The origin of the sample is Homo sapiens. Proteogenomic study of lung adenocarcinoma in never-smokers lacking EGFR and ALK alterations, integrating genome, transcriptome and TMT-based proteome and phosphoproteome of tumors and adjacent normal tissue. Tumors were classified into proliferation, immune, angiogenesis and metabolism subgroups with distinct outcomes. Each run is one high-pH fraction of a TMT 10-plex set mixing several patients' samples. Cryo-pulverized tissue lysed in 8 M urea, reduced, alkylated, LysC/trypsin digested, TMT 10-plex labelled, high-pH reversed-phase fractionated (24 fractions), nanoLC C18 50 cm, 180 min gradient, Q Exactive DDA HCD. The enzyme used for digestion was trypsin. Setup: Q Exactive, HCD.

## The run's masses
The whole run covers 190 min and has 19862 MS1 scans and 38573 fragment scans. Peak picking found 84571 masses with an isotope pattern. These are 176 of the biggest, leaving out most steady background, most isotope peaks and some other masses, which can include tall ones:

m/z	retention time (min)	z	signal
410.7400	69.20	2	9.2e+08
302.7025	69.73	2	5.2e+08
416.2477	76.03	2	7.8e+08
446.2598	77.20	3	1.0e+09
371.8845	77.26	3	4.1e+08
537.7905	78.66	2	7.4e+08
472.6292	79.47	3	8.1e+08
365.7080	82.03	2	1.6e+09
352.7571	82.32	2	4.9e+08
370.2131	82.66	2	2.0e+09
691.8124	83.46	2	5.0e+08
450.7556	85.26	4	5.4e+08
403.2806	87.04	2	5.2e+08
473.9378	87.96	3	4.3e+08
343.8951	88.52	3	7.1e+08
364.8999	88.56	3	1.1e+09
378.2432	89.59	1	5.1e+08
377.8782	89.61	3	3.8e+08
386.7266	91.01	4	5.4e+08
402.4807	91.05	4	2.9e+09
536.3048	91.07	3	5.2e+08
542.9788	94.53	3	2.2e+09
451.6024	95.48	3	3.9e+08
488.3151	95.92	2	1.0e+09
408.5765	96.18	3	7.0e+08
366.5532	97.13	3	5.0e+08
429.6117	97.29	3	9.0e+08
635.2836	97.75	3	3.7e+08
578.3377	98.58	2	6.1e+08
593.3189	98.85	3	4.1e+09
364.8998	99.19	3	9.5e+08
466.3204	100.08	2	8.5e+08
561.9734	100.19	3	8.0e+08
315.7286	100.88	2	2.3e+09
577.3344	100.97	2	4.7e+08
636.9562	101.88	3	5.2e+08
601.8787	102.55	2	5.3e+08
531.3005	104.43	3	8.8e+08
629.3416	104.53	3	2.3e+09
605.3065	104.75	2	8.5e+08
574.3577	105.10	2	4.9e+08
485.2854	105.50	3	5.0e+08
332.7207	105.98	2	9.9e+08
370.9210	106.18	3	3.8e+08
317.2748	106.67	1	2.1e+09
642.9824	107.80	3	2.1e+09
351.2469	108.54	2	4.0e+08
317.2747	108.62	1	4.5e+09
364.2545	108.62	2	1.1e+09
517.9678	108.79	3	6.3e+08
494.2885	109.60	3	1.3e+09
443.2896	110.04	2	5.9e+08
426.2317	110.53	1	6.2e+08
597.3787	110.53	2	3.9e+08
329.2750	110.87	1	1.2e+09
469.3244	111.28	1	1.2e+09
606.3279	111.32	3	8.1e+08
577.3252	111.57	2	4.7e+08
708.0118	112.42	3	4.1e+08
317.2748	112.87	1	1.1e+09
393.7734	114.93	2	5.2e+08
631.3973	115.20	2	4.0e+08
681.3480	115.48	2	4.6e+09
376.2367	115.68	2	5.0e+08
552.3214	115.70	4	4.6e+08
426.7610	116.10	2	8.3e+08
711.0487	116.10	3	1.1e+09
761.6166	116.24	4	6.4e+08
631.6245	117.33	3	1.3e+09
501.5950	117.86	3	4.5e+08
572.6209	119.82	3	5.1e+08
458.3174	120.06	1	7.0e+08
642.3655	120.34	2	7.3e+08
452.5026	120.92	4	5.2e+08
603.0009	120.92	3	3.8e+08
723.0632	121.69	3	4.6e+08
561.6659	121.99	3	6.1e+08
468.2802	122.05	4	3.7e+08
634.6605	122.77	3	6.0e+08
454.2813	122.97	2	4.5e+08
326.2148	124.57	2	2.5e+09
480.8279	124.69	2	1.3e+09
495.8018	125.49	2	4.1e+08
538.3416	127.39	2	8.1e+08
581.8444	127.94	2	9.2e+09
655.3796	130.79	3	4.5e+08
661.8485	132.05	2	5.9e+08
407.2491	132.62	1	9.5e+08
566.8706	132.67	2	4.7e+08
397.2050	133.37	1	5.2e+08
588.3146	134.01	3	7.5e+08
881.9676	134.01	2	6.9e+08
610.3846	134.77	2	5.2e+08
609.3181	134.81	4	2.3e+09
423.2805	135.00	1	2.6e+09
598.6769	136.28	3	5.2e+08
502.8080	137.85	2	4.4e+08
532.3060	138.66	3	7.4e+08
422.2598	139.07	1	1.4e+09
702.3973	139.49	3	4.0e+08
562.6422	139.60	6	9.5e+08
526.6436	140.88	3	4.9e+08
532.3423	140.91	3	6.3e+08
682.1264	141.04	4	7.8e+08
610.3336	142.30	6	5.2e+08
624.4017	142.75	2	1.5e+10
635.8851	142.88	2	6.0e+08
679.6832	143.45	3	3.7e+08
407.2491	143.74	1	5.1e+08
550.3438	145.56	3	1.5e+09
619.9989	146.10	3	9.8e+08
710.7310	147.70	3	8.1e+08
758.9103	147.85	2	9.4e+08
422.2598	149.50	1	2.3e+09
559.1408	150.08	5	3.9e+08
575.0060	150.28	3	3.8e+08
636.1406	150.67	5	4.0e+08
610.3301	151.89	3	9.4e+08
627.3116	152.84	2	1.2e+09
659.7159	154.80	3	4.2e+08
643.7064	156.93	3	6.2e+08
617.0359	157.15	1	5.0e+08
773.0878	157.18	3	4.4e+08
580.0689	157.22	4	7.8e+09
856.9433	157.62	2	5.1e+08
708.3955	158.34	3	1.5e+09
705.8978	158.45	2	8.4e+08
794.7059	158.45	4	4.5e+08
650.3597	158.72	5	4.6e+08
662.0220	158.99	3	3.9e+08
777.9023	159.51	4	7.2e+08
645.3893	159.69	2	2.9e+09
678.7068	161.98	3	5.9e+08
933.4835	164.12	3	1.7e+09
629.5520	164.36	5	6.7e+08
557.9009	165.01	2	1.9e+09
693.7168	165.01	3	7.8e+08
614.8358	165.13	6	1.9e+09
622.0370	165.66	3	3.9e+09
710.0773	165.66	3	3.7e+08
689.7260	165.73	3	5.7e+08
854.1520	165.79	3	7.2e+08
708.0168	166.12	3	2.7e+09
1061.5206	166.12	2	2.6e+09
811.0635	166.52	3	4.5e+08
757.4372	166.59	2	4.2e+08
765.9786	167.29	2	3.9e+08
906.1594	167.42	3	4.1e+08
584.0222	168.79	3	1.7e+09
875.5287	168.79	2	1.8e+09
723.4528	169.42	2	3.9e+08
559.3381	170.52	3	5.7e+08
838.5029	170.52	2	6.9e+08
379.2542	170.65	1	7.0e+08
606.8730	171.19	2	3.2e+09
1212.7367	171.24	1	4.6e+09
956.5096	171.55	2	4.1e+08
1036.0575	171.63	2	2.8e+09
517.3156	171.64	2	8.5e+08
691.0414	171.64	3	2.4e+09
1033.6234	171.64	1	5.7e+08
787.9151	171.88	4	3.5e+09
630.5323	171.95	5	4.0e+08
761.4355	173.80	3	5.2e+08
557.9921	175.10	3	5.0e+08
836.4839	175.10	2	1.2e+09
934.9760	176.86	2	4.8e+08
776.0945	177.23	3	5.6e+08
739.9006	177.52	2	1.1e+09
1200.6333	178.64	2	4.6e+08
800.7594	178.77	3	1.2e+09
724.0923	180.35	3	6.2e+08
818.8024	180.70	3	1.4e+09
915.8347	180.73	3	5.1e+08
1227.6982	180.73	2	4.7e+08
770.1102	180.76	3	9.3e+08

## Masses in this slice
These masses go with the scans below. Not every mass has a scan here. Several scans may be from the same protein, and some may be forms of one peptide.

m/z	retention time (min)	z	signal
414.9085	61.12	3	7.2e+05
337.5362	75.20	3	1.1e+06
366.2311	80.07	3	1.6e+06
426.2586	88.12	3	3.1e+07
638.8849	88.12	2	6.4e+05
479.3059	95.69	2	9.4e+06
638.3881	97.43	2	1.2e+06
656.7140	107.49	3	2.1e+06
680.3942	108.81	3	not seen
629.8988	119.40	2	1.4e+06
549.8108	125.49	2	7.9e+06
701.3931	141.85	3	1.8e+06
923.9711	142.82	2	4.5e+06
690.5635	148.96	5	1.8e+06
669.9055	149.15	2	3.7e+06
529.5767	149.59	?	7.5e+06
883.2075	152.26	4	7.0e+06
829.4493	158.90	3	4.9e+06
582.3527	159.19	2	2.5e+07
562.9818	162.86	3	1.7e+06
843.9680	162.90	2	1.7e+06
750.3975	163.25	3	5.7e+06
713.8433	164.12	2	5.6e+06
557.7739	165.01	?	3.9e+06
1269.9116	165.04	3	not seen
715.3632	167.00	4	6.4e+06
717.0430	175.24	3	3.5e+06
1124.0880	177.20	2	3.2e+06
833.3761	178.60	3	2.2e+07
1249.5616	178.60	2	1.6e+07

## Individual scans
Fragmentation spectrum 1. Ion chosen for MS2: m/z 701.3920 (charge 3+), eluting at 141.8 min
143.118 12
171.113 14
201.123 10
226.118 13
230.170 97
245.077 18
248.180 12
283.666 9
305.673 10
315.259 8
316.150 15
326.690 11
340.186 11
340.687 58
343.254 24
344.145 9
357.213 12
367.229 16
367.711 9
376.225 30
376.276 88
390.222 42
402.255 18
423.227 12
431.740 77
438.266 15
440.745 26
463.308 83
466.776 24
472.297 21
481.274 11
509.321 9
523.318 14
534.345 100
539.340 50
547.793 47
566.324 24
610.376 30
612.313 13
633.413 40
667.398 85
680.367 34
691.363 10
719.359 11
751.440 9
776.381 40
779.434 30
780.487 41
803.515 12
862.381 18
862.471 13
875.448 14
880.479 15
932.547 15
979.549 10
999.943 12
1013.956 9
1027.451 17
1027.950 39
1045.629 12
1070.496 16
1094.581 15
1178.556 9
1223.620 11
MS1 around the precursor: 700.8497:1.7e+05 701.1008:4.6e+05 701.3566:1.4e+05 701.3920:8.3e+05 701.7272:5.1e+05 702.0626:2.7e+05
First choice: (tmt)-HAQNVTVDEVIGAYK(tmt)
Probability correct: 0.99
From: Protein phosphatase 1 regulatory subunit 37 (PPP1R37, O75864)
Explained peaks: [(230.17, "intact tag"), (376.28, "y1"), (667.40, "y4"), (431.74, "b6-H2O^2+"), (340.69, "b4^2+"), (539.34, "y2"), (547.79, "b8^2+"), (390.22, "b5^2+"), (780.49, "y5"), (680.37, "b4"), (610.38, "y3"), (779.43, "b5"), (440.75, "b6^2+"), (566.32, "b3"), (245.08, "internal DE"), (367.23, "b1"), (880.48, "b6"), (1094.58, "b8"), (316.15, "internal TVD"), (438.27, "b2"), (171.11, "internal IG"), (612.31, "b9^2+"), (862.47, "b6-H2O"), (143.12, "internal IG-CO"), (481.27, "b7-H2O^2+"), (1223.62, "b9"), (201.12, "internal VT"), (979.55, "b7"), (751.44, "a5"), (344.15, "internal VDE"), (283.67, "b3^2+")]

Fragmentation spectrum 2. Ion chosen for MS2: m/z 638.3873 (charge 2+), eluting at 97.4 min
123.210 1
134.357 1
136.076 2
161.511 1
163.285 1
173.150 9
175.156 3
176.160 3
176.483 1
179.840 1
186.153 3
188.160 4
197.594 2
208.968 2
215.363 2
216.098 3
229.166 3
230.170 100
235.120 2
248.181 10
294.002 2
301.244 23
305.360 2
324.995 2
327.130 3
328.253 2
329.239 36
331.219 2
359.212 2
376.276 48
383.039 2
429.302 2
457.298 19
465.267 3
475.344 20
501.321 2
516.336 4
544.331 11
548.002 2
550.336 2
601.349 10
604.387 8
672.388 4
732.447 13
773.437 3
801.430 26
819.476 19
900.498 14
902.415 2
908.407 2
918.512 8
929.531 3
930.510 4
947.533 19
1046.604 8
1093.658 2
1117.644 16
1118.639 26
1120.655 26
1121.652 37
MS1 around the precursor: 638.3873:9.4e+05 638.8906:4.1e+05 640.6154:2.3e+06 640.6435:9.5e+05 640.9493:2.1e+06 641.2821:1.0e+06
First choice: (tmt)-VQSGAEVK(tmt)
Probability correct: 0.99
From: Immunoglobulin heavy variable 1-3 (IGHV1-3, A0A0C4DH29) (or a close relative)
Explained peaks: [(230.17, "intact tag"), (376.28, "y1"), (329.24, "b1"), (801.43, "b6"), (301.24, "a1"), (475.34, "y2"), (819.48, "y6"), (947.53, "y7"), (457.30, "b2"), (900.50, "b7"), (732.45, "y5"), (544.33, "b3"), (601.35, "b4"), (604.39, "y3"), (930.51, "y7-NH3"), (672.39, "b5"), (516.34, "a3"), (929.53, "y7-H2O"), (216.10, "internal QS"), (465.27, "y7-H2O^2+"), (773.44, "a6"), (429.30, "a2")]

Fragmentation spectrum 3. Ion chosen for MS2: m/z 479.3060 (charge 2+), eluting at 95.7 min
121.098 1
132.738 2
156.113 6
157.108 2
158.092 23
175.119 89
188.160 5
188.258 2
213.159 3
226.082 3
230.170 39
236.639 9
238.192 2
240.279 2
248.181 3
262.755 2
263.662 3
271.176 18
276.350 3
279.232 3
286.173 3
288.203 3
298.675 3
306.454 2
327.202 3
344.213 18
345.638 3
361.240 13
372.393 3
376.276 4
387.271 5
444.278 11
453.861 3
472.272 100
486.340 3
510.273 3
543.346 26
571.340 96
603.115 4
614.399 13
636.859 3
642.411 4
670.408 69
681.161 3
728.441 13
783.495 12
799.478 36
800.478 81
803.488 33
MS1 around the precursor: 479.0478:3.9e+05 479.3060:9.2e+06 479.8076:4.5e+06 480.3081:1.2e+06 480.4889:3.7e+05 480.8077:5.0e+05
First choice: (tmt)-NVAGVLR
Probability correct: 0.30
From: WAP, Kazal, immunoglobulin, Kunitz and NTR domain-containing protein 2 (WFIKKN2, Q8TEU8), if the peptide is right
Explained peaks: [(571.34, "b4"), (175.12, "y1"), (670.41, "b5"), (230.17, "intact tag"), (543.35, "a4"), (158.09, "y1-NH3"), (344.21, "b1"), (271.18, "y2-NH3"), (614.40, "y6"), (783.50, "b6"), (387.27, "y3"), (642.41, "a5"), (213.16, "internal VL"), (327.20, "internal VAGV"), (288.20, "y2"), (157.11, "y1-H2O")]

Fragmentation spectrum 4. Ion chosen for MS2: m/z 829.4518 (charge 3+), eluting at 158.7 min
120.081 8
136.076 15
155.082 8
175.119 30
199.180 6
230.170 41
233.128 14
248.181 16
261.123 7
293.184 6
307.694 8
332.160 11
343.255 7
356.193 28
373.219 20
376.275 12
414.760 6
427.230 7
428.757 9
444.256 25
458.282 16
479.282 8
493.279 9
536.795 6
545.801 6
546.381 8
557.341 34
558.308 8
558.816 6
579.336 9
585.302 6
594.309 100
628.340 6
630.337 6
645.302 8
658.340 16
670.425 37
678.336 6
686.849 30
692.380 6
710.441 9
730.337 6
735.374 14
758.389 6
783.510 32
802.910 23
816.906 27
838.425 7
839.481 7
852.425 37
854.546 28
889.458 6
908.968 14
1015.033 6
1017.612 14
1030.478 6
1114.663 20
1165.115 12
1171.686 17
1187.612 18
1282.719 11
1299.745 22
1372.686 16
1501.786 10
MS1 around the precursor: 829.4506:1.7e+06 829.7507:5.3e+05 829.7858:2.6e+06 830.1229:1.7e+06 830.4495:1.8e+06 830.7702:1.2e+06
First choice: (tmt)-IDRIEESDQGPYAIILAPTR
Probability correct: 0.99
From: Probable ATP-dependent RNA helicase DDX23 (DDX23, Q9BUQ8)
Explained peaks: [(594.31, "b8^2+"), (230.17, "intact tag"), (852.43, "b13^2+"), (670.43, "y6"), (557.34, "y5"), (783.51, "y7"), (175.12, "y1"), (686.85, "b10^2+"), (356.19, "y3-NH3"), (854.55, "y8"), (816.91, "b12^2+"), (444.26, "y4"), (1299.75, "y12"), (1114.66, "y10"), (373.22, "y3"), (1187.61, "b8"), (1171.69, "y11"), (1372.69, "b10"), (458.28, "b2"), (658.34, "b9^2+"), (136.08, "Imm-Y"), (908.97, "b14^2+"), (1017.61, "y9"), (233.13, "internal PY-CO"), (735.37, "b11^2+"), (1282.72, "y12-NH3"), (332.16, "internal PYA"), (428.76, "b5^2+"), (710.44, "b4-NH3"), (493.28, "b6^2+"), (307.69, "b3^2+"), (155.08, "internal GP"), (343.26, "b1"), (839.48, "b5-NH3"), (261.12, "internal PY"), (427.23, "y4-NH3"), (585.30, "b8-H2O^2+"), (678.34, "b10-NH3^2+"), (1015.03, "y18^2+"), (536.80, "b7^2+")]

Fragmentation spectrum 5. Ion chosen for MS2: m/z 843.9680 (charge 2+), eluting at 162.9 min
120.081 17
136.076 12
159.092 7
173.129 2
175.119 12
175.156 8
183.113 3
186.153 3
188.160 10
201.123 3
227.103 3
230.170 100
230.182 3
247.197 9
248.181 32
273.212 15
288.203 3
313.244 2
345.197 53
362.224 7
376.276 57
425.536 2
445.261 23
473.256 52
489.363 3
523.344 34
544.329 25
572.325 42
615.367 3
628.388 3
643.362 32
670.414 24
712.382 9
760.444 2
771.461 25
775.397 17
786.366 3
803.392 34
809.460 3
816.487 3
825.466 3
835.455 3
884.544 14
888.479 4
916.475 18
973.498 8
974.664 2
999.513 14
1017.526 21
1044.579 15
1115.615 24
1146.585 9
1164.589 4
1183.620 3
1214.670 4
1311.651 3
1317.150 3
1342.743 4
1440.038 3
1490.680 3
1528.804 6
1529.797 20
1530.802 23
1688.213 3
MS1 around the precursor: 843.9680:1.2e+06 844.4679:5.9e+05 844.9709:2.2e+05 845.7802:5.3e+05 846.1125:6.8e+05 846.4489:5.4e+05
First choice: (tmt)-DQVAC(cam)LTFFK(tmt)
Probability correct: 0.99
From: CUB domain-containing protein 1 (CDCP1, Q9H5V8)
Explained peaks: [(230.17, "intact tag"), (376.28, "y1"), (345.20, "b1"), (473.26, "b2"), (572.33, "b3"), (523.34, "y2"), (803.39, "b5"), (643.36, "b4"), (771.46, "y4"), (544.33, "a3"), (670.41, "y3"), (1115.62, "y7"), (445.26, "a2"), (1017.53, "b7"), (916.48, "b6"), (775.40, "a5"), (120.08, "Imm-F"), (1044.58, "y6"), (999.51, "b7-H2O"), (884.54, "y5"), (1146.59, "b8-H2O"), (888.48, "a6"), (1214.67, "y8"), (1164.59, "b8"), (1342.74, "y9"), (1311.65, "b9"), (786.37, "b5-NH3"), (835.46, "p-NH3^2+"), (615.37, "a4")]

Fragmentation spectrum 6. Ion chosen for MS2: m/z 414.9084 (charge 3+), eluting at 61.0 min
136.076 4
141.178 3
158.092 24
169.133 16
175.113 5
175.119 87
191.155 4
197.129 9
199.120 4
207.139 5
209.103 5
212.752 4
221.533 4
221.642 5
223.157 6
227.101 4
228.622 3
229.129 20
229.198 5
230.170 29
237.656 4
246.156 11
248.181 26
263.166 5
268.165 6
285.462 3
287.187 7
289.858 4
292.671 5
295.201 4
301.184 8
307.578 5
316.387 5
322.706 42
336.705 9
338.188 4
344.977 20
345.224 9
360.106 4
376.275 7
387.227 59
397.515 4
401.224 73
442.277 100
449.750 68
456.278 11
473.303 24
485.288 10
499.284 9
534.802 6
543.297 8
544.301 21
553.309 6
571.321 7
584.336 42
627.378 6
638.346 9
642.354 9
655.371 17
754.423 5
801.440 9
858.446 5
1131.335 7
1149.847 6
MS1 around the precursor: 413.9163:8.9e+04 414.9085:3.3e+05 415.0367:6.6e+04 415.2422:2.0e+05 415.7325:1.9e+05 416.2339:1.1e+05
First choice: (tmt)-RSQAEPVAR
Probability correct: 0.99
From: KN motif and ankyrin repeat domain-containing protein 3 (KANK3, Q6NY19)
Explained peaks: [(442.28, "y4"), (175.12, "y1"), (401.22, "b5^2+"), (449.75, "b6^2+"), (584.34, "b3-NH3"), (230.17, "intact tag"), (473.30, "b2"), (158.09, "y1-NH3"), (229.13, "y2-NH3"), (655.37, "b4-NH3"), (169.13, "internal PV-CO"), (246.16, "y2"), (456.28, "b2-NH3"), (197.13, "internal PV"), (801.44, "b5"), (345.22, "y3"), (642.35, "y6"), (336.71, "b4^2+"), (499.28, "b7^2+"), (301.18, "b3^2+"), (571.32, "y5"), (534.80, "b8^2+"), (553.31, "y5-H2O"), (268.17, "internal PVA"), (221.64, "y4^2+"), (292.67, "b3-NH3^2+"), (227.10, "internal EP")]

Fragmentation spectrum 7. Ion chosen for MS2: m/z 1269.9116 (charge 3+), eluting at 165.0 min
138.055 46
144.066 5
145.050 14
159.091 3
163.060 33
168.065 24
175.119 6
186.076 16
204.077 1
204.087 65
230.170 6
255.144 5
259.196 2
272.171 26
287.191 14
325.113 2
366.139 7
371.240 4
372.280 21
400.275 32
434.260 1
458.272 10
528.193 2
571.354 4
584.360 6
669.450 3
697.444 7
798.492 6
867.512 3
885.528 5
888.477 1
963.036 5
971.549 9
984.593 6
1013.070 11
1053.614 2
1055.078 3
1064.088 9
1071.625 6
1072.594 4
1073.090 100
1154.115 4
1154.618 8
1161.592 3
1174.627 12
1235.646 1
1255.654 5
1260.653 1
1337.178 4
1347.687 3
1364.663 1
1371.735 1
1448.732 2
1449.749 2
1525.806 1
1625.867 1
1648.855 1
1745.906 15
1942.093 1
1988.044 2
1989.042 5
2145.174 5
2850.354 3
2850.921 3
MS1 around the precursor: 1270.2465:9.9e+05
First choice: (tmt)-GLPSLTSVSWN(HexNAc2Hex9)ISVPR isolated at M+1
Probability correct: 0.90
From: CUB domain-containing protein 1 (CDCP1, Q9H5V8)
Explained peaks: [(1073.09, "Y1^2+"), (204.09, "HexNAc oxonium"), (138.06, "HexNAc fragment oxonium"), (400.28, "b2"), (272.17, "y2"), (168.07, "HexNAc-2H2O oxonium"), (372.28, "a2"), (186.08, "HexNAc-H2O oxonium"), (287.19, "b1"), (1174.63, "Y2^2+"), (458.27, "y4"), (971.55, "Y0^2+"), (366.14, "HexHexNAc oxonium"), (697.44, "b5"), (230.17, "intact tag"), (584.36, "b4"), (984.59, "b8"), (175.12, "y1"), (1071.63, "b9"), (798.49, "b6"), (2145.17, "Y1"), (255.14, "y2-NH3"), (1255.65, "Y3^2+"), (885.53, "b7"), (144.07, "HexNAc fragment oxonium"), (571.35, "y5"), (371.24, "y3"), (669.45, "a5"), (867.51, "b7-H2O"), (159.09, "Imm-W"), (259.20, "a1"), (528.19, "Hex2HexNAc oxonium"), (1053.61, "b9-H2O"), (1371.74, "b11"), (1942.09, "Y0"), (1525.81, "y14-NH3")]

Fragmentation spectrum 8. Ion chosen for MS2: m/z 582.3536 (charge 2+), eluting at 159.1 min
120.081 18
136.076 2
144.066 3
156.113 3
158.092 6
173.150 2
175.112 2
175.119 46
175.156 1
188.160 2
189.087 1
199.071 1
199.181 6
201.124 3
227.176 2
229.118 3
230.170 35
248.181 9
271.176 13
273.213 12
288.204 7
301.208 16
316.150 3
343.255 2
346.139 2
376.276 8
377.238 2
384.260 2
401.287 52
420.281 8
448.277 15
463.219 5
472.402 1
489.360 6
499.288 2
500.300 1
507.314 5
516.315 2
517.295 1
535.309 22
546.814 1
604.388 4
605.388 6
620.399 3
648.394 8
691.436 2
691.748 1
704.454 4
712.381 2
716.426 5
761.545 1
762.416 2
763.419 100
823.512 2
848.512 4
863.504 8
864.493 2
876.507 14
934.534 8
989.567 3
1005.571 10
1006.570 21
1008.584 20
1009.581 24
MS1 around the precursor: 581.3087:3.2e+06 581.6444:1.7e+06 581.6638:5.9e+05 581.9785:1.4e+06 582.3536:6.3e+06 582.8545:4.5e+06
First choice: (tmt)-AFSIDIIR
Probability correct: 0.99
From: Microtubule-actin cross-linking factor 1, isoforms 1/2/3/4/5 (MACF1, Q9UPN3)
Explained peaks: [(763.42, "b5"), (401.29, "y3"), (175.12, "y1"), (230.17, "intact tag"), (535.31, "b3"), (120.08, "Imm-F"), (301.21, "b1"), (448.28, "b2"), (876.51, "b6"), (271.18, "y2-NH3"), (273.21, "a1"), (863.50, "y7"), (648.39, "b4"), (420.28, "a2"), (288.20, "y2"), (158.09, "y1-NH3"), (199.18, "internal II-CO"), (463.22, "internal FSID"), (716.43, "y6"), (507.31, "a3"), (848.51, "a6"), (229.12, "internal ID"), (201.12, "internal SI"), (316.15, "internal SID"), (620.40, "a4"), (499.29, "y4-NH3"), (227.18, "internal II"), (516.32, "y4"), (384.26, "y3-NH3"), (517.30, "b3-H2O")]

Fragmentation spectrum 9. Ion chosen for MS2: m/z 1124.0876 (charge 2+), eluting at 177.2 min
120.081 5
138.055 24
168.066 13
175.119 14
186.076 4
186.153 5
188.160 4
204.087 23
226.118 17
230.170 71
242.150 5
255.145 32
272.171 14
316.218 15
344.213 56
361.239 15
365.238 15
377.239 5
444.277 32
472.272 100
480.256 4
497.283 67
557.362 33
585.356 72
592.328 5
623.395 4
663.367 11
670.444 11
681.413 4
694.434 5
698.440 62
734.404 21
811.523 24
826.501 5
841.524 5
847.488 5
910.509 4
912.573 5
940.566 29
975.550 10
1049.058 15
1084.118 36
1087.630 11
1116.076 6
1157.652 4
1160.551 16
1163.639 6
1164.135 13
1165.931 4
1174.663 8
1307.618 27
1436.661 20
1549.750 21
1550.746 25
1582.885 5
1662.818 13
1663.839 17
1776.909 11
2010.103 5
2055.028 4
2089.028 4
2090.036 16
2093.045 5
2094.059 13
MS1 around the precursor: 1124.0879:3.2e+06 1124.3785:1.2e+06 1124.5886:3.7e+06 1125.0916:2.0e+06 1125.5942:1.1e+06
First choice: (tmt)-NQLLLEFSFWNEPQPR
Probability correct: 0.99
From: Protein NipSnap homolog 1 (NIPSNAP1, Q9BPW8)
Explained peaks: [(472.27, "b2"), (585.36, "b3"), (230.17, "intact tag"), (497.28, "y4"), (698.44, "b4"), (344.21, "b1"), (557.36, "a3"), (255.15, "y2-NH3"), (444.28, "a2"), (940.57, "b6"), (1307.62, "y10"), (1550.75, "y12 M+1"), (811.52, "b5"), (1549.75, "y12"), (1436.66, "y11"), (226.12, "internal PQ"), (1160.55, "y9"), (316.22, "a1"), (272.17, "y2"), (175.12, "y1"), (1662.82, "y13"), (1087.63, "b7"), (670.44, "a4"), (1174.66, "b8"), (912.57, "a6"), (242.15, "internal QL"), (120.08, "Imm-F"), (480.26, "y4-NH3"), (681.41, "b4-NH3")]

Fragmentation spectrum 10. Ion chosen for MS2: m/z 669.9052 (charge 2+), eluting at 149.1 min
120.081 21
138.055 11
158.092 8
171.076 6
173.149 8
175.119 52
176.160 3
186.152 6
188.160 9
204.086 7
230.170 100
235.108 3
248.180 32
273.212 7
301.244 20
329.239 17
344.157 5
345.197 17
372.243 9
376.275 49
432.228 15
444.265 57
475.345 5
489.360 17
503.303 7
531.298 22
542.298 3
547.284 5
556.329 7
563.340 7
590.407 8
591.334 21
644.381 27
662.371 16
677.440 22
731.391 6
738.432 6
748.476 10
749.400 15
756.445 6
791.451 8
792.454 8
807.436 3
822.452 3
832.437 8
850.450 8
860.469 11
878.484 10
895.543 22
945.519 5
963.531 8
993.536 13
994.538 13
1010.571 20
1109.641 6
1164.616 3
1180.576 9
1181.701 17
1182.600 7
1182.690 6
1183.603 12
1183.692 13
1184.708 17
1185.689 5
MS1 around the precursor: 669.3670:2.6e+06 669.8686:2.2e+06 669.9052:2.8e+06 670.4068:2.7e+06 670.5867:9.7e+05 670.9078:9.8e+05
First choice: (tmt)-VDFASTLK(tmt)
Probability correct: 0.99
From: Microtubule-actin cross-linking factor 1, isoforms 1/2/3/4/5 (MACF1, Q9UPN3)
Explained peaks: [(230.17, "intact tag"), (444.27, "b2"), (376.28, "y1"), (677.44, "y4"), (895.54, "y6"), (591.33, "b3"), (120.08, "Imm-F"), (301.24, "a1"), (1010.57, "y7"), (489.36, "y2"), (329.24, "b1"), (662.37, "b4"), (749.40, "b5"), (994.54, "y7-NH3 M+1"), (993.54, "y7-NH3"), (748.48, "y5"), (963.53, "b7"), (590.41, "y3"), (832.44, "b6-H2O"), (850.45, "b6"), (563.34, "a3"), (731.39, "b5-H2O"), (945.52, "b7-H2O"), (822.45, "a6")]

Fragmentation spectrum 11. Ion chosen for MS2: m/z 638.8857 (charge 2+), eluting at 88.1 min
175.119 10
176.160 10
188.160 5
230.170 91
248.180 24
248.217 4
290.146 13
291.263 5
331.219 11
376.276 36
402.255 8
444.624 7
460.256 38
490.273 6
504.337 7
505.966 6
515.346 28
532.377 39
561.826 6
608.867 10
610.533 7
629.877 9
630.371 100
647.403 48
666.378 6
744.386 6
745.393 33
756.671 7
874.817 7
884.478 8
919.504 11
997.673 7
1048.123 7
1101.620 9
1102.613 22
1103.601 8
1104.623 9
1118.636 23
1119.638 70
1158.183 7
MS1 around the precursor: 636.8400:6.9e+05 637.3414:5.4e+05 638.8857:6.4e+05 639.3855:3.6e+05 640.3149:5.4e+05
First choice: (tmt)-TALDDRK(tmt)
Probability correct: 0.98
From: Sulfhydryl oxidase 1 (QSOX1, O00391)
Explained peaks: [(630.37, "b4"), (230.17, "intact tag"), (647.40, "y3"), (532.38, "y2"), (376.28, "y1"), (745.39, "b5"), (331.22, "b1"), (629.88, "p-H2O^2+"), (402.26, "b2")]

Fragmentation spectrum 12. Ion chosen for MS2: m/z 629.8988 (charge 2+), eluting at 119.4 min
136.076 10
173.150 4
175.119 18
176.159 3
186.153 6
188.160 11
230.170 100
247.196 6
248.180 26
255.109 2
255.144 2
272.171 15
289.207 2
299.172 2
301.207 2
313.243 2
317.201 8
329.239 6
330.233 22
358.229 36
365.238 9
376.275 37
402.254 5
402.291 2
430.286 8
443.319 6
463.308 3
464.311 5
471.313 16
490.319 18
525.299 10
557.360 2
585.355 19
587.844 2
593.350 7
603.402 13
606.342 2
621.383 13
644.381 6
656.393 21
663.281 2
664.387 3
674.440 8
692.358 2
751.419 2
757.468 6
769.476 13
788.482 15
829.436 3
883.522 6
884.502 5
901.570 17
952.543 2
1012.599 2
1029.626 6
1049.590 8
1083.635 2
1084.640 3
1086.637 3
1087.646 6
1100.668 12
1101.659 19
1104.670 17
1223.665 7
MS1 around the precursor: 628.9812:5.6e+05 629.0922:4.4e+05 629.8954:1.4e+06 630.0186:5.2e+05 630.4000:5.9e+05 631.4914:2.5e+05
First choice: (tmt)-QLNALNK(tmt)
Probability correct: 0.99
From: Microtubule-actin cross-linking factor 1, isoforms 1/2/3/4/5 (MACF1, Q9UPN3) (or a close relative)
Explained peaks: [(230.17, "intact tag"), (376.28, "y1"), (358.23, "b1"), (330.23, "a1"), (656.39, "b4"), (585.36, "b3"), (490.32, "y2"), (901.57, "y6"), (471.31, "b2"), (788.48, "y5"), (603.40, "y3"), (621.38, "p-NH3^2+"), (769.48, "b5"), (674.44, "y4"), (443.32, "a2"), (883.52, "b6"), (299.17, "internal LNA"), (557.36, "a3")]

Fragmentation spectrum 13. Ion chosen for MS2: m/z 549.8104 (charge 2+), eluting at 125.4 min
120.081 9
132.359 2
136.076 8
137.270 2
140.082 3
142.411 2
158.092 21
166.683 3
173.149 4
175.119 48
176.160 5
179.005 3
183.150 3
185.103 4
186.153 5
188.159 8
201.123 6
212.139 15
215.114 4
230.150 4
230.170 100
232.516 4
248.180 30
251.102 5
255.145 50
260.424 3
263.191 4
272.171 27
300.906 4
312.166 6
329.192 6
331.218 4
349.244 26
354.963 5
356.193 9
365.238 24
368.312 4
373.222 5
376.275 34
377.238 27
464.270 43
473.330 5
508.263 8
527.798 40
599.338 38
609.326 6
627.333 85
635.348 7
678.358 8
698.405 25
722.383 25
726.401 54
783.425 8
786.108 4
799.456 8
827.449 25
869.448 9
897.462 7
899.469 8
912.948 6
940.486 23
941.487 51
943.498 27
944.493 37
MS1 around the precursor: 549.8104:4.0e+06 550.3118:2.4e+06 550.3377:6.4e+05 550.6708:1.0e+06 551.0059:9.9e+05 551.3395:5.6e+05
First choice: (tmt)-FSYVTPR
Probability correct: 0.99
From: Ubiquitin carboxyl-terminal hydrolase 15 (USP15, Q9Y4E8)
Explained peaks: [(230.17, "intact tag"), (627.33, "b3"), (726.40, "b4"), (255.15, "y2-NH3"), (175.12, "y1"), (464.27, "b2"), (599.34, "a3"), (272.17, "y2"), (377.24, "b1"), (349.24, "a1"), (698.41, "a4"), (722.38, "y6"), (827.45, "b5"), (158.09, "y1-NH3"), (356.19, "y3-NH3"), (120.08, "Imm-F"), (136.08, "Imm-Y"), (799.46, "a5"), (635.35, "y5"), (609.33, "b3-H2O"), (201.12, "internal VT"), (251.10, "internal SY"), (373.22, "y3")]

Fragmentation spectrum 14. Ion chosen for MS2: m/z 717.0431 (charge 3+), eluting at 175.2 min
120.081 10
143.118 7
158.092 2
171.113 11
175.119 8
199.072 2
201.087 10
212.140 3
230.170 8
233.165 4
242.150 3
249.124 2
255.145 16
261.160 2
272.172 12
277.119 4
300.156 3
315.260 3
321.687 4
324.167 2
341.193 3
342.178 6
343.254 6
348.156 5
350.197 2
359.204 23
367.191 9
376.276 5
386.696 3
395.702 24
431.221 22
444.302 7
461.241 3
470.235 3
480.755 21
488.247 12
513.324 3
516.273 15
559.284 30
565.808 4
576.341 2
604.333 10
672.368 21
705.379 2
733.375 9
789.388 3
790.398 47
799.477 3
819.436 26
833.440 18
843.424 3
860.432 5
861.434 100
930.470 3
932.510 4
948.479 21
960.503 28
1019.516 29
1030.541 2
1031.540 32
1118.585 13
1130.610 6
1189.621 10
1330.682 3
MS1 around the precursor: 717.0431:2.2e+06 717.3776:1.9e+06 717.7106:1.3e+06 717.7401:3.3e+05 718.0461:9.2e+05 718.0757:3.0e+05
First choice: (tmt)-LTC(cam)EGAVAVAEFIAESPR
Probability correct: 0.99
From: Protein phosphatase 1 regulatory subunit 37 (PPP1R37, O75864)
Explained peaks: [(861.43, "b6"), (790.40, "b5"), (1031.54, "b8"), (559.28, "y5"), (1019.52, "y9"), (960.50, "b7"), (819.44, "y7"), (359.20, "y3"), (948.48, "y8"), (672.37, "y6"), (833.44, "a6"), (255.15, "y2-NH3"), (1118.59, "y10"), (488.25, "y4"), (272.17, "y2"), (171.11, "internal AV"), (1189.62, "y11"), (604.33, "b3"), (120.08, "Imm-F"), (201.09, "internal AE"), (733.38, "b4"), (175.12, "y1"), (230.17, "intact tag"), (444.30, "b2"), (143.12, "internal AV-CO"), (1130.61, "b9"), (343.25, "b1"), (342.18, "y3-NH3"), (348.16, "internal AEF"), (233.17, "internal FI-CO"), (932.51, "a7"), (277.12, "internal EF"), (1330.68, "b11"), (930.47, "y8-H2O"), (843.42, "b6-H2O"), (300.16, "internal VAE"), (242.15, "internal AVA"), (470.24, "y4-H2O"), (341.19, "y3-H2O"), (461.24, "internal AEFI"), (315.26, "a1"), (705.38, "a4"), (249.12, "internal EF-CO"), (576.34, "a3"), (261.16, "internal FI"), (158.09, "y1-NH3")]

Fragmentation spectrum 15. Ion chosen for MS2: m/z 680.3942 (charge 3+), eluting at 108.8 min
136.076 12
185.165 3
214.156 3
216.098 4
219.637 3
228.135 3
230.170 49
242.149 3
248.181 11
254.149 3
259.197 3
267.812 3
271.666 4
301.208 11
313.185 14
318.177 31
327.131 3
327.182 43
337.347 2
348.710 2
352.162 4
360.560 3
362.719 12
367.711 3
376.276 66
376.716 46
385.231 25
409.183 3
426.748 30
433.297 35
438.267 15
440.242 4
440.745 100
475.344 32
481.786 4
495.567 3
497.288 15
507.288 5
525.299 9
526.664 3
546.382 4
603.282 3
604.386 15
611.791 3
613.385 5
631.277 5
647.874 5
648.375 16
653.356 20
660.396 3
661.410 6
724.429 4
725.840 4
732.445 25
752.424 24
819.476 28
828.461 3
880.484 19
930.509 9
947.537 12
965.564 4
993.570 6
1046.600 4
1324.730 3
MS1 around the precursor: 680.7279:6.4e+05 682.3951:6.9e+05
Compared with scan 2, the neutral mass is about 763.40 Da heavier. Recurring here: scan 2's y1, y2, y3, y5, y6 and y7.
First choice: (tmt)-AHSQVQLVQSGAEVK(tmt)
Probability correct: 0.99
From: Immunoglobulin heavy variable 1-3 (IGHV1-3, A0A0C4DH29) (or a close relative)
Explained peaks: [(440.75, "b6^2+"), (376.28, "y1"), (230.17, "intact tag"), (376.72, "b5^2+"), (327.18, "b4^2+"), (475.34, "y2"), (318.18, "b4-H2O^2+"), (819.48, "y6"), (732.45, "y5"), (752.42, "b5"), (653.36, "b4"), (880.48, "b6"), (438.27, "b2"), (604.39, "y3"), (497.29, "b7^2+"), (947.54, "y7"), (301.21, "b1"), (930.51, "y7-NH3"), (525.30, "b3"), (993.57, "b7"), (507.29, "b3-H2O"), (1046.60, "y8"), (216.10, "internal SQ"), (724.43, "a5"), (228.14, "internal QV"), (219.64, "b2^2+"), (254.15, "b3-H2O^2+"), (367.71, "b5-H2O^2+"), (242.15, "internal QL"), (214.16, "internal QL-CO")]

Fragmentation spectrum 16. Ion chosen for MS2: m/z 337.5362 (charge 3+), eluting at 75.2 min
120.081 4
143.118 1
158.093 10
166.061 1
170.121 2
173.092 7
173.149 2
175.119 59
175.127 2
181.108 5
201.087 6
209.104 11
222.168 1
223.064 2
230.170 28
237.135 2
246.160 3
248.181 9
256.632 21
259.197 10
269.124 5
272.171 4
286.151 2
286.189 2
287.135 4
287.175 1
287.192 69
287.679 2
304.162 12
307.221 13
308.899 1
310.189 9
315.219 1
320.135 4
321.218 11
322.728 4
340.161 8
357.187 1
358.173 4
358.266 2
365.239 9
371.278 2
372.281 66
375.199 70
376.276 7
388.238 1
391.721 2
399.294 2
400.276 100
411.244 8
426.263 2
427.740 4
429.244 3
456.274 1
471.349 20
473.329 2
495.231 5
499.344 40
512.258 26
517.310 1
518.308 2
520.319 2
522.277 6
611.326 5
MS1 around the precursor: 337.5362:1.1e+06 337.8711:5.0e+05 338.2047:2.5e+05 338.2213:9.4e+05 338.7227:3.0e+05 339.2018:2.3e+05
First choice: (tmt)-GLVHAER
Probability correct: 0.99
From: Tyrosine-protein phosphatase non-receptor type 21 (PTPN21, Q16825)
Explained peaks: [(400.28, "b2"), (375.20, "y3"), (287.19, "b1"), (372.28, "a2"), (175.12, "y1"), (499.34, "b3"), (230.17, "intact tag"), (512.26, "y4"), (256.63, "y4^2+"), (471.35, "a3"), (304.16, "y2"), (209.10, "internal HA"), (259.20, "a1"), (158.09, "y1-NH3"), (173.09, "internal AE-CO"), (201.09, "internal AE"), (181.11, "internal HA-CO"), (611.33, "y5"), (495.23, "y4-NH3"), (287.14, "y2-NH3"), (358.17, "y3-NH3"), (286.15, "y2-H2O"), (237.14, "internal VH"), (357.19, "y3-H2O")]

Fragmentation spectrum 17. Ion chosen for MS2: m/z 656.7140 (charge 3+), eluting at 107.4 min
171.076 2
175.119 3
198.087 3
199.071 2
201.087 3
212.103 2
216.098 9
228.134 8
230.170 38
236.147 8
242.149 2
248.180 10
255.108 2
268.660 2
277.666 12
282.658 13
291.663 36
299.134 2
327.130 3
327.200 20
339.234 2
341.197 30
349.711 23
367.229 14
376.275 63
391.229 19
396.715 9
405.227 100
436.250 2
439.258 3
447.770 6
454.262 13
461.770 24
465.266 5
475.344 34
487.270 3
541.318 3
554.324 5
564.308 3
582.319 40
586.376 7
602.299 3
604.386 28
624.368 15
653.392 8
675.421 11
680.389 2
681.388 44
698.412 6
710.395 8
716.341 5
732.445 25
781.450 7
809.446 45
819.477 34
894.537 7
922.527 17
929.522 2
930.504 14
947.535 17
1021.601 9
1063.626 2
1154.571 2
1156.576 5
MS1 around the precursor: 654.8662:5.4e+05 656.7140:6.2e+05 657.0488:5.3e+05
Compared with scan 15, this peptide measures about 71.04 Da lighter. Recurring here: that scan's y1, y2, y3, y5, y6 and y7. Shifted by that mass, divided by the ion's charge: that scan's b2 to 367.23 (b1 here), b3 to 454.26 (b2 here), b4 to 582.32 (b3 here), b4^2+ to 291.66 (b3^2+ here), b5 to 681.39 (b4 here).
First choice: (tmt)-HSQVQLVQSGAEVK(tmt)
Probability correct: 0.99
From: Immunoglobulin heavy variable 1-3 (IGHV1-3, A0A0C4DH29) (or a close relative)
Explained peaks: [(405.23, "b5^2+"), (376.28, "y1"), (809.45, "b5"), (681.39, "b4"), (582.32, "b3"), (230.17, "intact tag"), (291.66, "b3^2+"), (475.34, "y2"), (819.48, "y6"), (341.20, "b4^2+"), (604.39, "y3"), (732.45, "y5"), (461.77, "b6^2+"), (922.53, "b6"), (947.54, "y7"), (367.23, "b1"), (930.50, "y7-NH3"), (454.26, "b2"), (282.66, "b3-H2O^2+"), (675.42, "y4"), (396.72, "b5-NH3^2+"), (1021.60, "b7"), (216.10, "internal SQ"), (228.13, "internal QV"), (653.39, "a4"), (781.45, "a5"), (586.38, "y3-H2O"), (894.54, "a6"), (554.32, "a3"), (465.27, "y7-H2O^2+"), (201.09, "internal AE"), (564.31, "b3-H2O"), (198.09, "internal SQ-H2O"), (436.25, "b2-H2O"), (242.15, "internal QL"), (929.52, "y7-H2O"), (339.23, "a1")]

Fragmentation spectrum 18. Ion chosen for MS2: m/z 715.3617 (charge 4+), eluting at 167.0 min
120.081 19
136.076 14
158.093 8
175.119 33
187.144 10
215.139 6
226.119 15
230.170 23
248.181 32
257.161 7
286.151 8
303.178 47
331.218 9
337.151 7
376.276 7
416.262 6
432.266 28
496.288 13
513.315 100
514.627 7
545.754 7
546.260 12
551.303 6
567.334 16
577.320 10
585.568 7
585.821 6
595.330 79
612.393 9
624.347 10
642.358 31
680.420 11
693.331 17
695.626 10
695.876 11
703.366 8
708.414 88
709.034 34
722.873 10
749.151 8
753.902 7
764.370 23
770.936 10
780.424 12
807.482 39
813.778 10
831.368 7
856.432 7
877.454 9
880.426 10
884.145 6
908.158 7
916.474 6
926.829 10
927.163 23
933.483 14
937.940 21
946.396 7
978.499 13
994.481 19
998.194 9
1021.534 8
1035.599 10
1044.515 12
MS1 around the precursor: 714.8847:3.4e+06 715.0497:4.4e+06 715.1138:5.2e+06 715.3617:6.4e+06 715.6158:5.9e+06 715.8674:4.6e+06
First choice: (tmt)-TTYLVLDEADRMLDM(ox)GFEPQIR
Probability correct: 0.95
From: Probable ATP-dependent RNA helicase DDX5 (DDX5, P17844)
Explained peaks: [(513.32, "y4"), (708.41, "b4"), (595.33, "b3"), (807.48, "b5"), (175.12, "y1"), (642.36, "y5"), (432.27, "b2"), (230.17, "intact tag"), (120.08, "Imm-F"), (567.33, "a3"), (226.12, "internal PQ"), (136.08, "Imm-Y"), (933.48, "b14^2+"), (496.29, "y4-NH3"), (1044.52, "y9-CH4SO"), (680.42, "a4"), (624.35, "y5-H2O"), (577.32, "b3-H2O"), (1035.60, "b7"), (331.22, "b1"), (158.09, "y1-NH3"), (257.16, "y4^2+"), (545.75, "y9-H2O^2+"), (753.90, "b11^2+"), (416.26, "y3")]

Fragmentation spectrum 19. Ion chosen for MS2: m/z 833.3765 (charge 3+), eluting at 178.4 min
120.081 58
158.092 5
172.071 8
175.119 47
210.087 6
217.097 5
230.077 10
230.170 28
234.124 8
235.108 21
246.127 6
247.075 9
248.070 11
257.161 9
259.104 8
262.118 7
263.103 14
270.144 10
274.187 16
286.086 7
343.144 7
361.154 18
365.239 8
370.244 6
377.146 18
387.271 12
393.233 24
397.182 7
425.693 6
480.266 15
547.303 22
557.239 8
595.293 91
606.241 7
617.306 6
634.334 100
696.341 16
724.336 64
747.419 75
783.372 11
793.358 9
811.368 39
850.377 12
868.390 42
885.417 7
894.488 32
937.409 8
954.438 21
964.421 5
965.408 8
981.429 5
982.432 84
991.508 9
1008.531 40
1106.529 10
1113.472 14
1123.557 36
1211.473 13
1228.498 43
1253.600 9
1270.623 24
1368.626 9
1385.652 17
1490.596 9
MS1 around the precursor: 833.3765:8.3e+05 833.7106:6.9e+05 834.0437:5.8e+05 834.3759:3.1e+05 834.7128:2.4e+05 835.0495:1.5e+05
First choice: (tmt)-YSDESGNMDFDNFISC(cam)LVR
Probability correct: 0.99
From: Calpain small subunit 1 (CAPNS1, P04632)
Explained peaks: [(634.33, "y5"), (595.29, "b3"), (982.43, "b7"), (747.42, "y6"), (724.34, "b4"), (120.08, "Imm-F"), (175.12, "y1"), (1228.50, "b9"), (868.39, "b6"), (1008.53, "y8"), (811.37, "b5"), (1123.56, "y9"), (894.49, "y7"), (230.17, "intact tag"), (393.23, "b1"), (1270.62, "y10"), (547.30, "y4"), (235.11, "internal DF-CO"), (954.44, "a7"), (361.15, "internal ISC(cam)"), (377.15, "internal FDN"), (1385.65, "y11"), (696.34, "a4"), (274.19, "y2"), (480.27, "b2"), (1113.47, "b8"), (263.10, "internal DF"), (1211.47, "b9-NH3"), (387.27, "y3"), (850.38, "b6-H2O"), (248.07, "internal SC(cam)"), (783.37, "a5"), (1106.53, "y9-NH3"), (230.08, "internal DN"), (247.08, "internal MD"), (257.16, "y2-NH3"), (1368.63, "y11-NH3"), (1253.60, "y10-NH3"), (1490.60, "b11"), (991.51, "y8-NH3"), (793.36, "b5-H2O"), (172.07, "internal GN"), (234.12, "internal NF-CO"), (259.10, "internal SGN"), (365.24, "a1"), (965.41, "b7-NH3"), (262.12, "internal NF"), (343.14, "internal ISC(cam)-H2O"), (617.31, "y5-NH3"), (370.24, "y3-NH3"), (158.09, "y1-NH3"), (964.42, "b7-H2O")]

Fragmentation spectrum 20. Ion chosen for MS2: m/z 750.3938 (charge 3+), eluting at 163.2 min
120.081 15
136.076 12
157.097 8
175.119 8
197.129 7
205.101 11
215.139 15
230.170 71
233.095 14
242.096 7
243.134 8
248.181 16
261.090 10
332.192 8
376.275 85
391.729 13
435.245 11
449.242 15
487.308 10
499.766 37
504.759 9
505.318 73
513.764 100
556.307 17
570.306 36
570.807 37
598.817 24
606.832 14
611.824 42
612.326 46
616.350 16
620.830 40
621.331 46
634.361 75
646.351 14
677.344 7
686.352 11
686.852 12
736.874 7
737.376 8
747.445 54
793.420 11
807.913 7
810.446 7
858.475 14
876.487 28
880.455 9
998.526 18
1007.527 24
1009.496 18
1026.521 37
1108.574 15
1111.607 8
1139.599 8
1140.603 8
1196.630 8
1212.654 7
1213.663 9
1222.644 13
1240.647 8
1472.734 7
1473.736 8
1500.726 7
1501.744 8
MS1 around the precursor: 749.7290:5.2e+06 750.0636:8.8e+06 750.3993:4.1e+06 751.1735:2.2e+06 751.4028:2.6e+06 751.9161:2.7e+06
First choice: (tmt)-RNYFSELTMELEEK(tmt) isolated at M+2
Probability correct: 0.90
From: Microtubule-actin cross-linking factor 1, isoforms 1/2/3/4/5 (MACF1, Q9UPN3)
Explained peaks: [(513.76, "b6^2+"), (376.28, "y1"), (634.36, "y3"), (505.32, "y2"), (230.17, "intact tag"), (747.45, "y4"), (621.33, "b8^2+ M+1"), (612.33, "b8-H2O^2+ M+1"), (611.82, "b8-H2O^2+"), (620.83, "b8^2+"), (1026.52, "b6"), (570.81, "b7^2+ M+1"), (570.31, "b7^2+"), (876.49, "y5"), (1007.53, "y6"), (1009.50, "b6-NH3"), (998.53, "a6"), (616.35, "y3-H2O"), (449.24, "b5^2+"), (215.14, "internal LT"), (120.08, "Imm-F"), (1108.57, "y7"), (233.10, "internal TM"), (646.35, "b3-NH3"), (858.48, "y5-H2O"), (1222.64, "b8-H2O"), (686.85, "b9^2+ M+1"), (136.08, "Imm-Y"), (205.10, "internal TM-CO"), (686.35, "b9^2+"), (793.42, "b4-NH3"), (261.09, "internal ME"), (487.31, "y2-H2O"), (1213.66, "a8 M+1"), (504.76, "b6-H2O^2+"), (880.46, "b5-NH3"), (1240.65, "b8"), (1111.61, "a7"), (1140.60, "b7 M+1"), (243.13, "internal EL"), (1473.74, "a10 M+1"), (1139.60, "b7"), (332.19, "b3^2+"), (197.13, "internal LT-H2O"), (1472.73, "a10"), (1212.65, "a8"), (677.34, "b9-H2O^2+"), (810.45, "b4"), (1500.73, "b10")]

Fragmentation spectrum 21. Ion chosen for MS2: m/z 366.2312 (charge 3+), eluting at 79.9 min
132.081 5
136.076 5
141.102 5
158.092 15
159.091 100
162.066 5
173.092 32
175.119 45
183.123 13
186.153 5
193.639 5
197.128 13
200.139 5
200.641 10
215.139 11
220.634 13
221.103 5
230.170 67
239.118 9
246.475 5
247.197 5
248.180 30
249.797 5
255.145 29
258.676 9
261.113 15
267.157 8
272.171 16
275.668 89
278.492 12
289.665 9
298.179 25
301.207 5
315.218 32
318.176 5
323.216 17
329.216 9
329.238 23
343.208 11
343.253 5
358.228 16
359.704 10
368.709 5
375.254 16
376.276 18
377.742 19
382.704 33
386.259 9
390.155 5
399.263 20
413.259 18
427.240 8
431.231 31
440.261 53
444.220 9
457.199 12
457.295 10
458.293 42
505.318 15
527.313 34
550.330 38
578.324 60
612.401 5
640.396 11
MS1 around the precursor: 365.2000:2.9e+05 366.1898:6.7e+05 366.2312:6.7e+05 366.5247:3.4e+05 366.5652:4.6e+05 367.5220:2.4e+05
First choice: (tmt)-RTGIPAPR
Probability correct: 0.98
From: Cytospin-B (SPECC1, Q5M775)
Explained peaks: [(230.17, "intact tag"), (440.26, "y4"), (175.12, "y1"), (527.31, "b3-NH3"), (255.15, "y2-NH3"), (377.74, "b5^2+"), (413.26, "b6^2+"), (272.17, "y2"), (158.09, "y1-NH3"), (220.63, "y4^2+"), (343.21, "y3"), (640.40, "b4-NH3"), (329.22, "b4^2+"), (193.64, "b1^2+")]

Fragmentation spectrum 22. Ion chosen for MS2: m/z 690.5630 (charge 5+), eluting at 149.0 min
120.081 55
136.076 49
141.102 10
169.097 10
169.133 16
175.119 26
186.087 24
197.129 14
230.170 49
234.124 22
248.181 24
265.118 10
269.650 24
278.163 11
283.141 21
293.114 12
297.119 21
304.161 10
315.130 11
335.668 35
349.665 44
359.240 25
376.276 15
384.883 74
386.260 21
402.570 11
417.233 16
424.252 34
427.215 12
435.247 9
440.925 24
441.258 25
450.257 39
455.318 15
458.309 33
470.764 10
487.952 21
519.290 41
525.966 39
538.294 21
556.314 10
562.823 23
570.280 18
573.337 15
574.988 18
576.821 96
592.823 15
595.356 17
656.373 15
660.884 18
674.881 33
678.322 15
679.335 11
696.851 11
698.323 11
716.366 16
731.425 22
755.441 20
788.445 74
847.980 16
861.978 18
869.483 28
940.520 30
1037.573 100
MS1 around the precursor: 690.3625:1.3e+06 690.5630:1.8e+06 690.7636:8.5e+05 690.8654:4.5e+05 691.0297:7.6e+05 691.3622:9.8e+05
First choice: (tmt)-GHNC(cam)PK(tmt)PVLNFYEANFPANVM(ox)DVIAR isolated at M+1
Probability correct: 0.85
Close rivals: (tmt)-GHNC(cam)PK(tmt)PVLNFYEANFP(ox)ANVMDVIAR isolated at M+1 (prob. 0.10)
Positional isomers that this scan does not fully resolve.
From: Probable ATP-dependent RNA helicase DDX5 (DDX5, P17844)
Explained peaks (first sequence): [(1037.57, "y10-CH4SO"), (576.82, "b6^2+"), (384.88, "b6^3+"), (788.45, "b10^2+"), (120.08, "Imm-F"), (230.17, "intact tag"), (136.08, "Imm-Y"), (349.67, "b4^2+"), (525.97, "b10^3+"), (450.26, "b8^3+"), (424.25, "b2"), (674.88, "b8^2+"), (458.31, "y4"), (940.52, "y9-CH4SO"), (869.48, "y8-CH4SO"), (175.12, "y1"), (359.24, "y3"), (186.09, "internal AN"), (269.65, "b3^2+"), (731.43, "b9^2+"), (487.95, "b9^3+"), (538.29, "b3"), (283.14, "internal PAN"), (297.12, "internal EAN-H2O"), (755.44, "y7-CH4SO"), (861.98, "b11^2+"), (574.99, "b11^3+"), (417.23, "b7^3+"), (169.13, "internal PV-CO"), (455.32, "internal PK(tmt)"), (573.34, "y5"), (656.37, "y6-CH4SO"), (197.13, "internal PV"), (293.11, "internal YE"), (315.13, "internal EAN"), (278.16, "y5-H2O^2+"), (698.32, "b4"), (169.10, "internal PA"), (265.12, "internal YE-CO"), (141.10, "internal PA-CO"), (556.31, "y5-NH3")]

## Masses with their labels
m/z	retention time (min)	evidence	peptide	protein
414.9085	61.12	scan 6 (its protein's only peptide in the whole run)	(tmt)-RSQAEPVAR	KANK3 (rests on one peptide)
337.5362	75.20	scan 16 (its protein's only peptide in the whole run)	(tmt)-GLVHAER	PTPN21 (rests on one peptide)
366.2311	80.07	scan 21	(tmt)-RTGIPAPR	SPECC1
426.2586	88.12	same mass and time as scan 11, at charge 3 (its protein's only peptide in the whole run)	(tmt)-TALDDRK(tmt)	QSOX1 (rests on one peptide)
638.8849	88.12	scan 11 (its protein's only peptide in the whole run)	(tmt)-TALDDRK(tmt)	QSOX1 (rests on one peptide)
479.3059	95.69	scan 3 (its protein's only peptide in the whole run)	(tmt)-NVAGVLR (only a guess)	WFIKKN2, if the peptide is right (rests on one peptide)
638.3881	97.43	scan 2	(tmt)-VQSGAEVK(tmt)	IGHV1-3 (or a close relative)
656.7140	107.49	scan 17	(tmt)-HSQVQLVQSGAEVK(tmt)	IGHV1-3 (or a close relative)
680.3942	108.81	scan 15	(tmt)-AHSQVQLVQSGAEVK(tmt)	IGHV1-3 (or a close relative)
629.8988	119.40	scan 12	(tmt)-QLNALNK(tmt)	MACF1 (or a close relative)
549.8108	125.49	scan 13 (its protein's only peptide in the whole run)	(tmt)-FSYVTPR	USP15 (rests on one peptide)
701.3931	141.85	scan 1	(tmt)-HAQNVTVDEVIGAYK(tmt)	PPP1R37
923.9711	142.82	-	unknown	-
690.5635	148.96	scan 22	(tmt)-GHNC(cam)PK(tmt)PVLNFYEANFPANVM(ox)DVIAR isolated at M+1 (site uncertain)	DDX5
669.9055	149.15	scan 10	(tmt)-VDFASTLK(tmt)	MACF1
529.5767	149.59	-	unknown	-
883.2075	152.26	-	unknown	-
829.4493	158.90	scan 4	(tmt)-IDRIEESDQGPYAIILAPTR	DDX23
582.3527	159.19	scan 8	(tmt)-AFSIDIIR	MACF1
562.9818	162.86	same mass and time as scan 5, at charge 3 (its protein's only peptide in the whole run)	(tmt)-DQVAC(cam)LTFFK(tmt)	CDCP1 (rests on one peptide)
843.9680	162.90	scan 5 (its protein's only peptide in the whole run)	(tmt)-DQVAC(cam)LTFFK(tmt)	CDCP1 (rests on one peptide)
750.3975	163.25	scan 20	(tmt)-RNYFSELTMELEEK(tmt) isolated at M+2	MACF1
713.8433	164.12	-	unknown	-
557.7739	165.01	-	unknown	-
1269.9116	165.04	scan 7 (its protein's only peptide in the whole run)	(tmt)-GLPSLTSVSWN(HexNAc2Hex9)ISVPR isolated at M+1	CDCP1 (rests on one peptide)
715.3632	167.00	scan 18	(tmt)-TTYLVLDEADRMLDM(ox)GFEPQIR	DDX5
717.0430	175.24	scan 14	(tmt)-LTC(cam)EGAVAVAEFIAESPR	PPP1R37
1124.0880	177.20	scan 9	(tmt)-NQLLLEFSFWNEPQPR	NIPSNAP1
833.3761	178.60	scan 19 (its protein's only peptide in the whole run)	(tmt)-YSDESGNMDFDNFISC(cam)LVR	CAPNS1 (rests on one peptide)
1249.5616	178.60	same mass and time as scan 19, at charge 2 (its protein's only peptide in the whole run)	(tmt)-YSDESGNMDFDNFISC(cam)LVR	CAPNS1 (rests on one peptide)

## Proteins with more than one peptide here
- Scans 1 and 14: 2 peptides of Protein phosphatase 1 regulatory subunit 37 (PPP1R37, O75864). These scans cover residues 67-81 and 373-390 of its 691 residues.
- Scans 2, 15 and 17: 3 peptides of Immunoglobulin heavy variable 1-3 (IGHV1-3, A0A0C4DH29). These scans cover residues 17-31 of its 117 residues. Each could also come from a close relative.
- Scans 5 and 7: 2 peptides of CUB domain-containing protein 1 (CDCP1, Q9H5V8). These scans cover residues 567-592 of its 836 residues.
- Scans 8, 10, 12 and 20: 4 peptides of Microtubule-actin cross-linking factor 1, isoforms 1/2/3/4/5 (MACF1, Q9UPN3). These scans cover residues 719-732, 1510-1516, 2680-2687 and 5716-5723 of its 7388 residues. 1 of the peptides could also come from a close relative.
- Scans 18 and 22: 2 peptides of Probable ATP-dependent RNA helicase DDX5 (DDX5, P17844). These scans cover residues 86-111 and 242-263 of its 614 residues.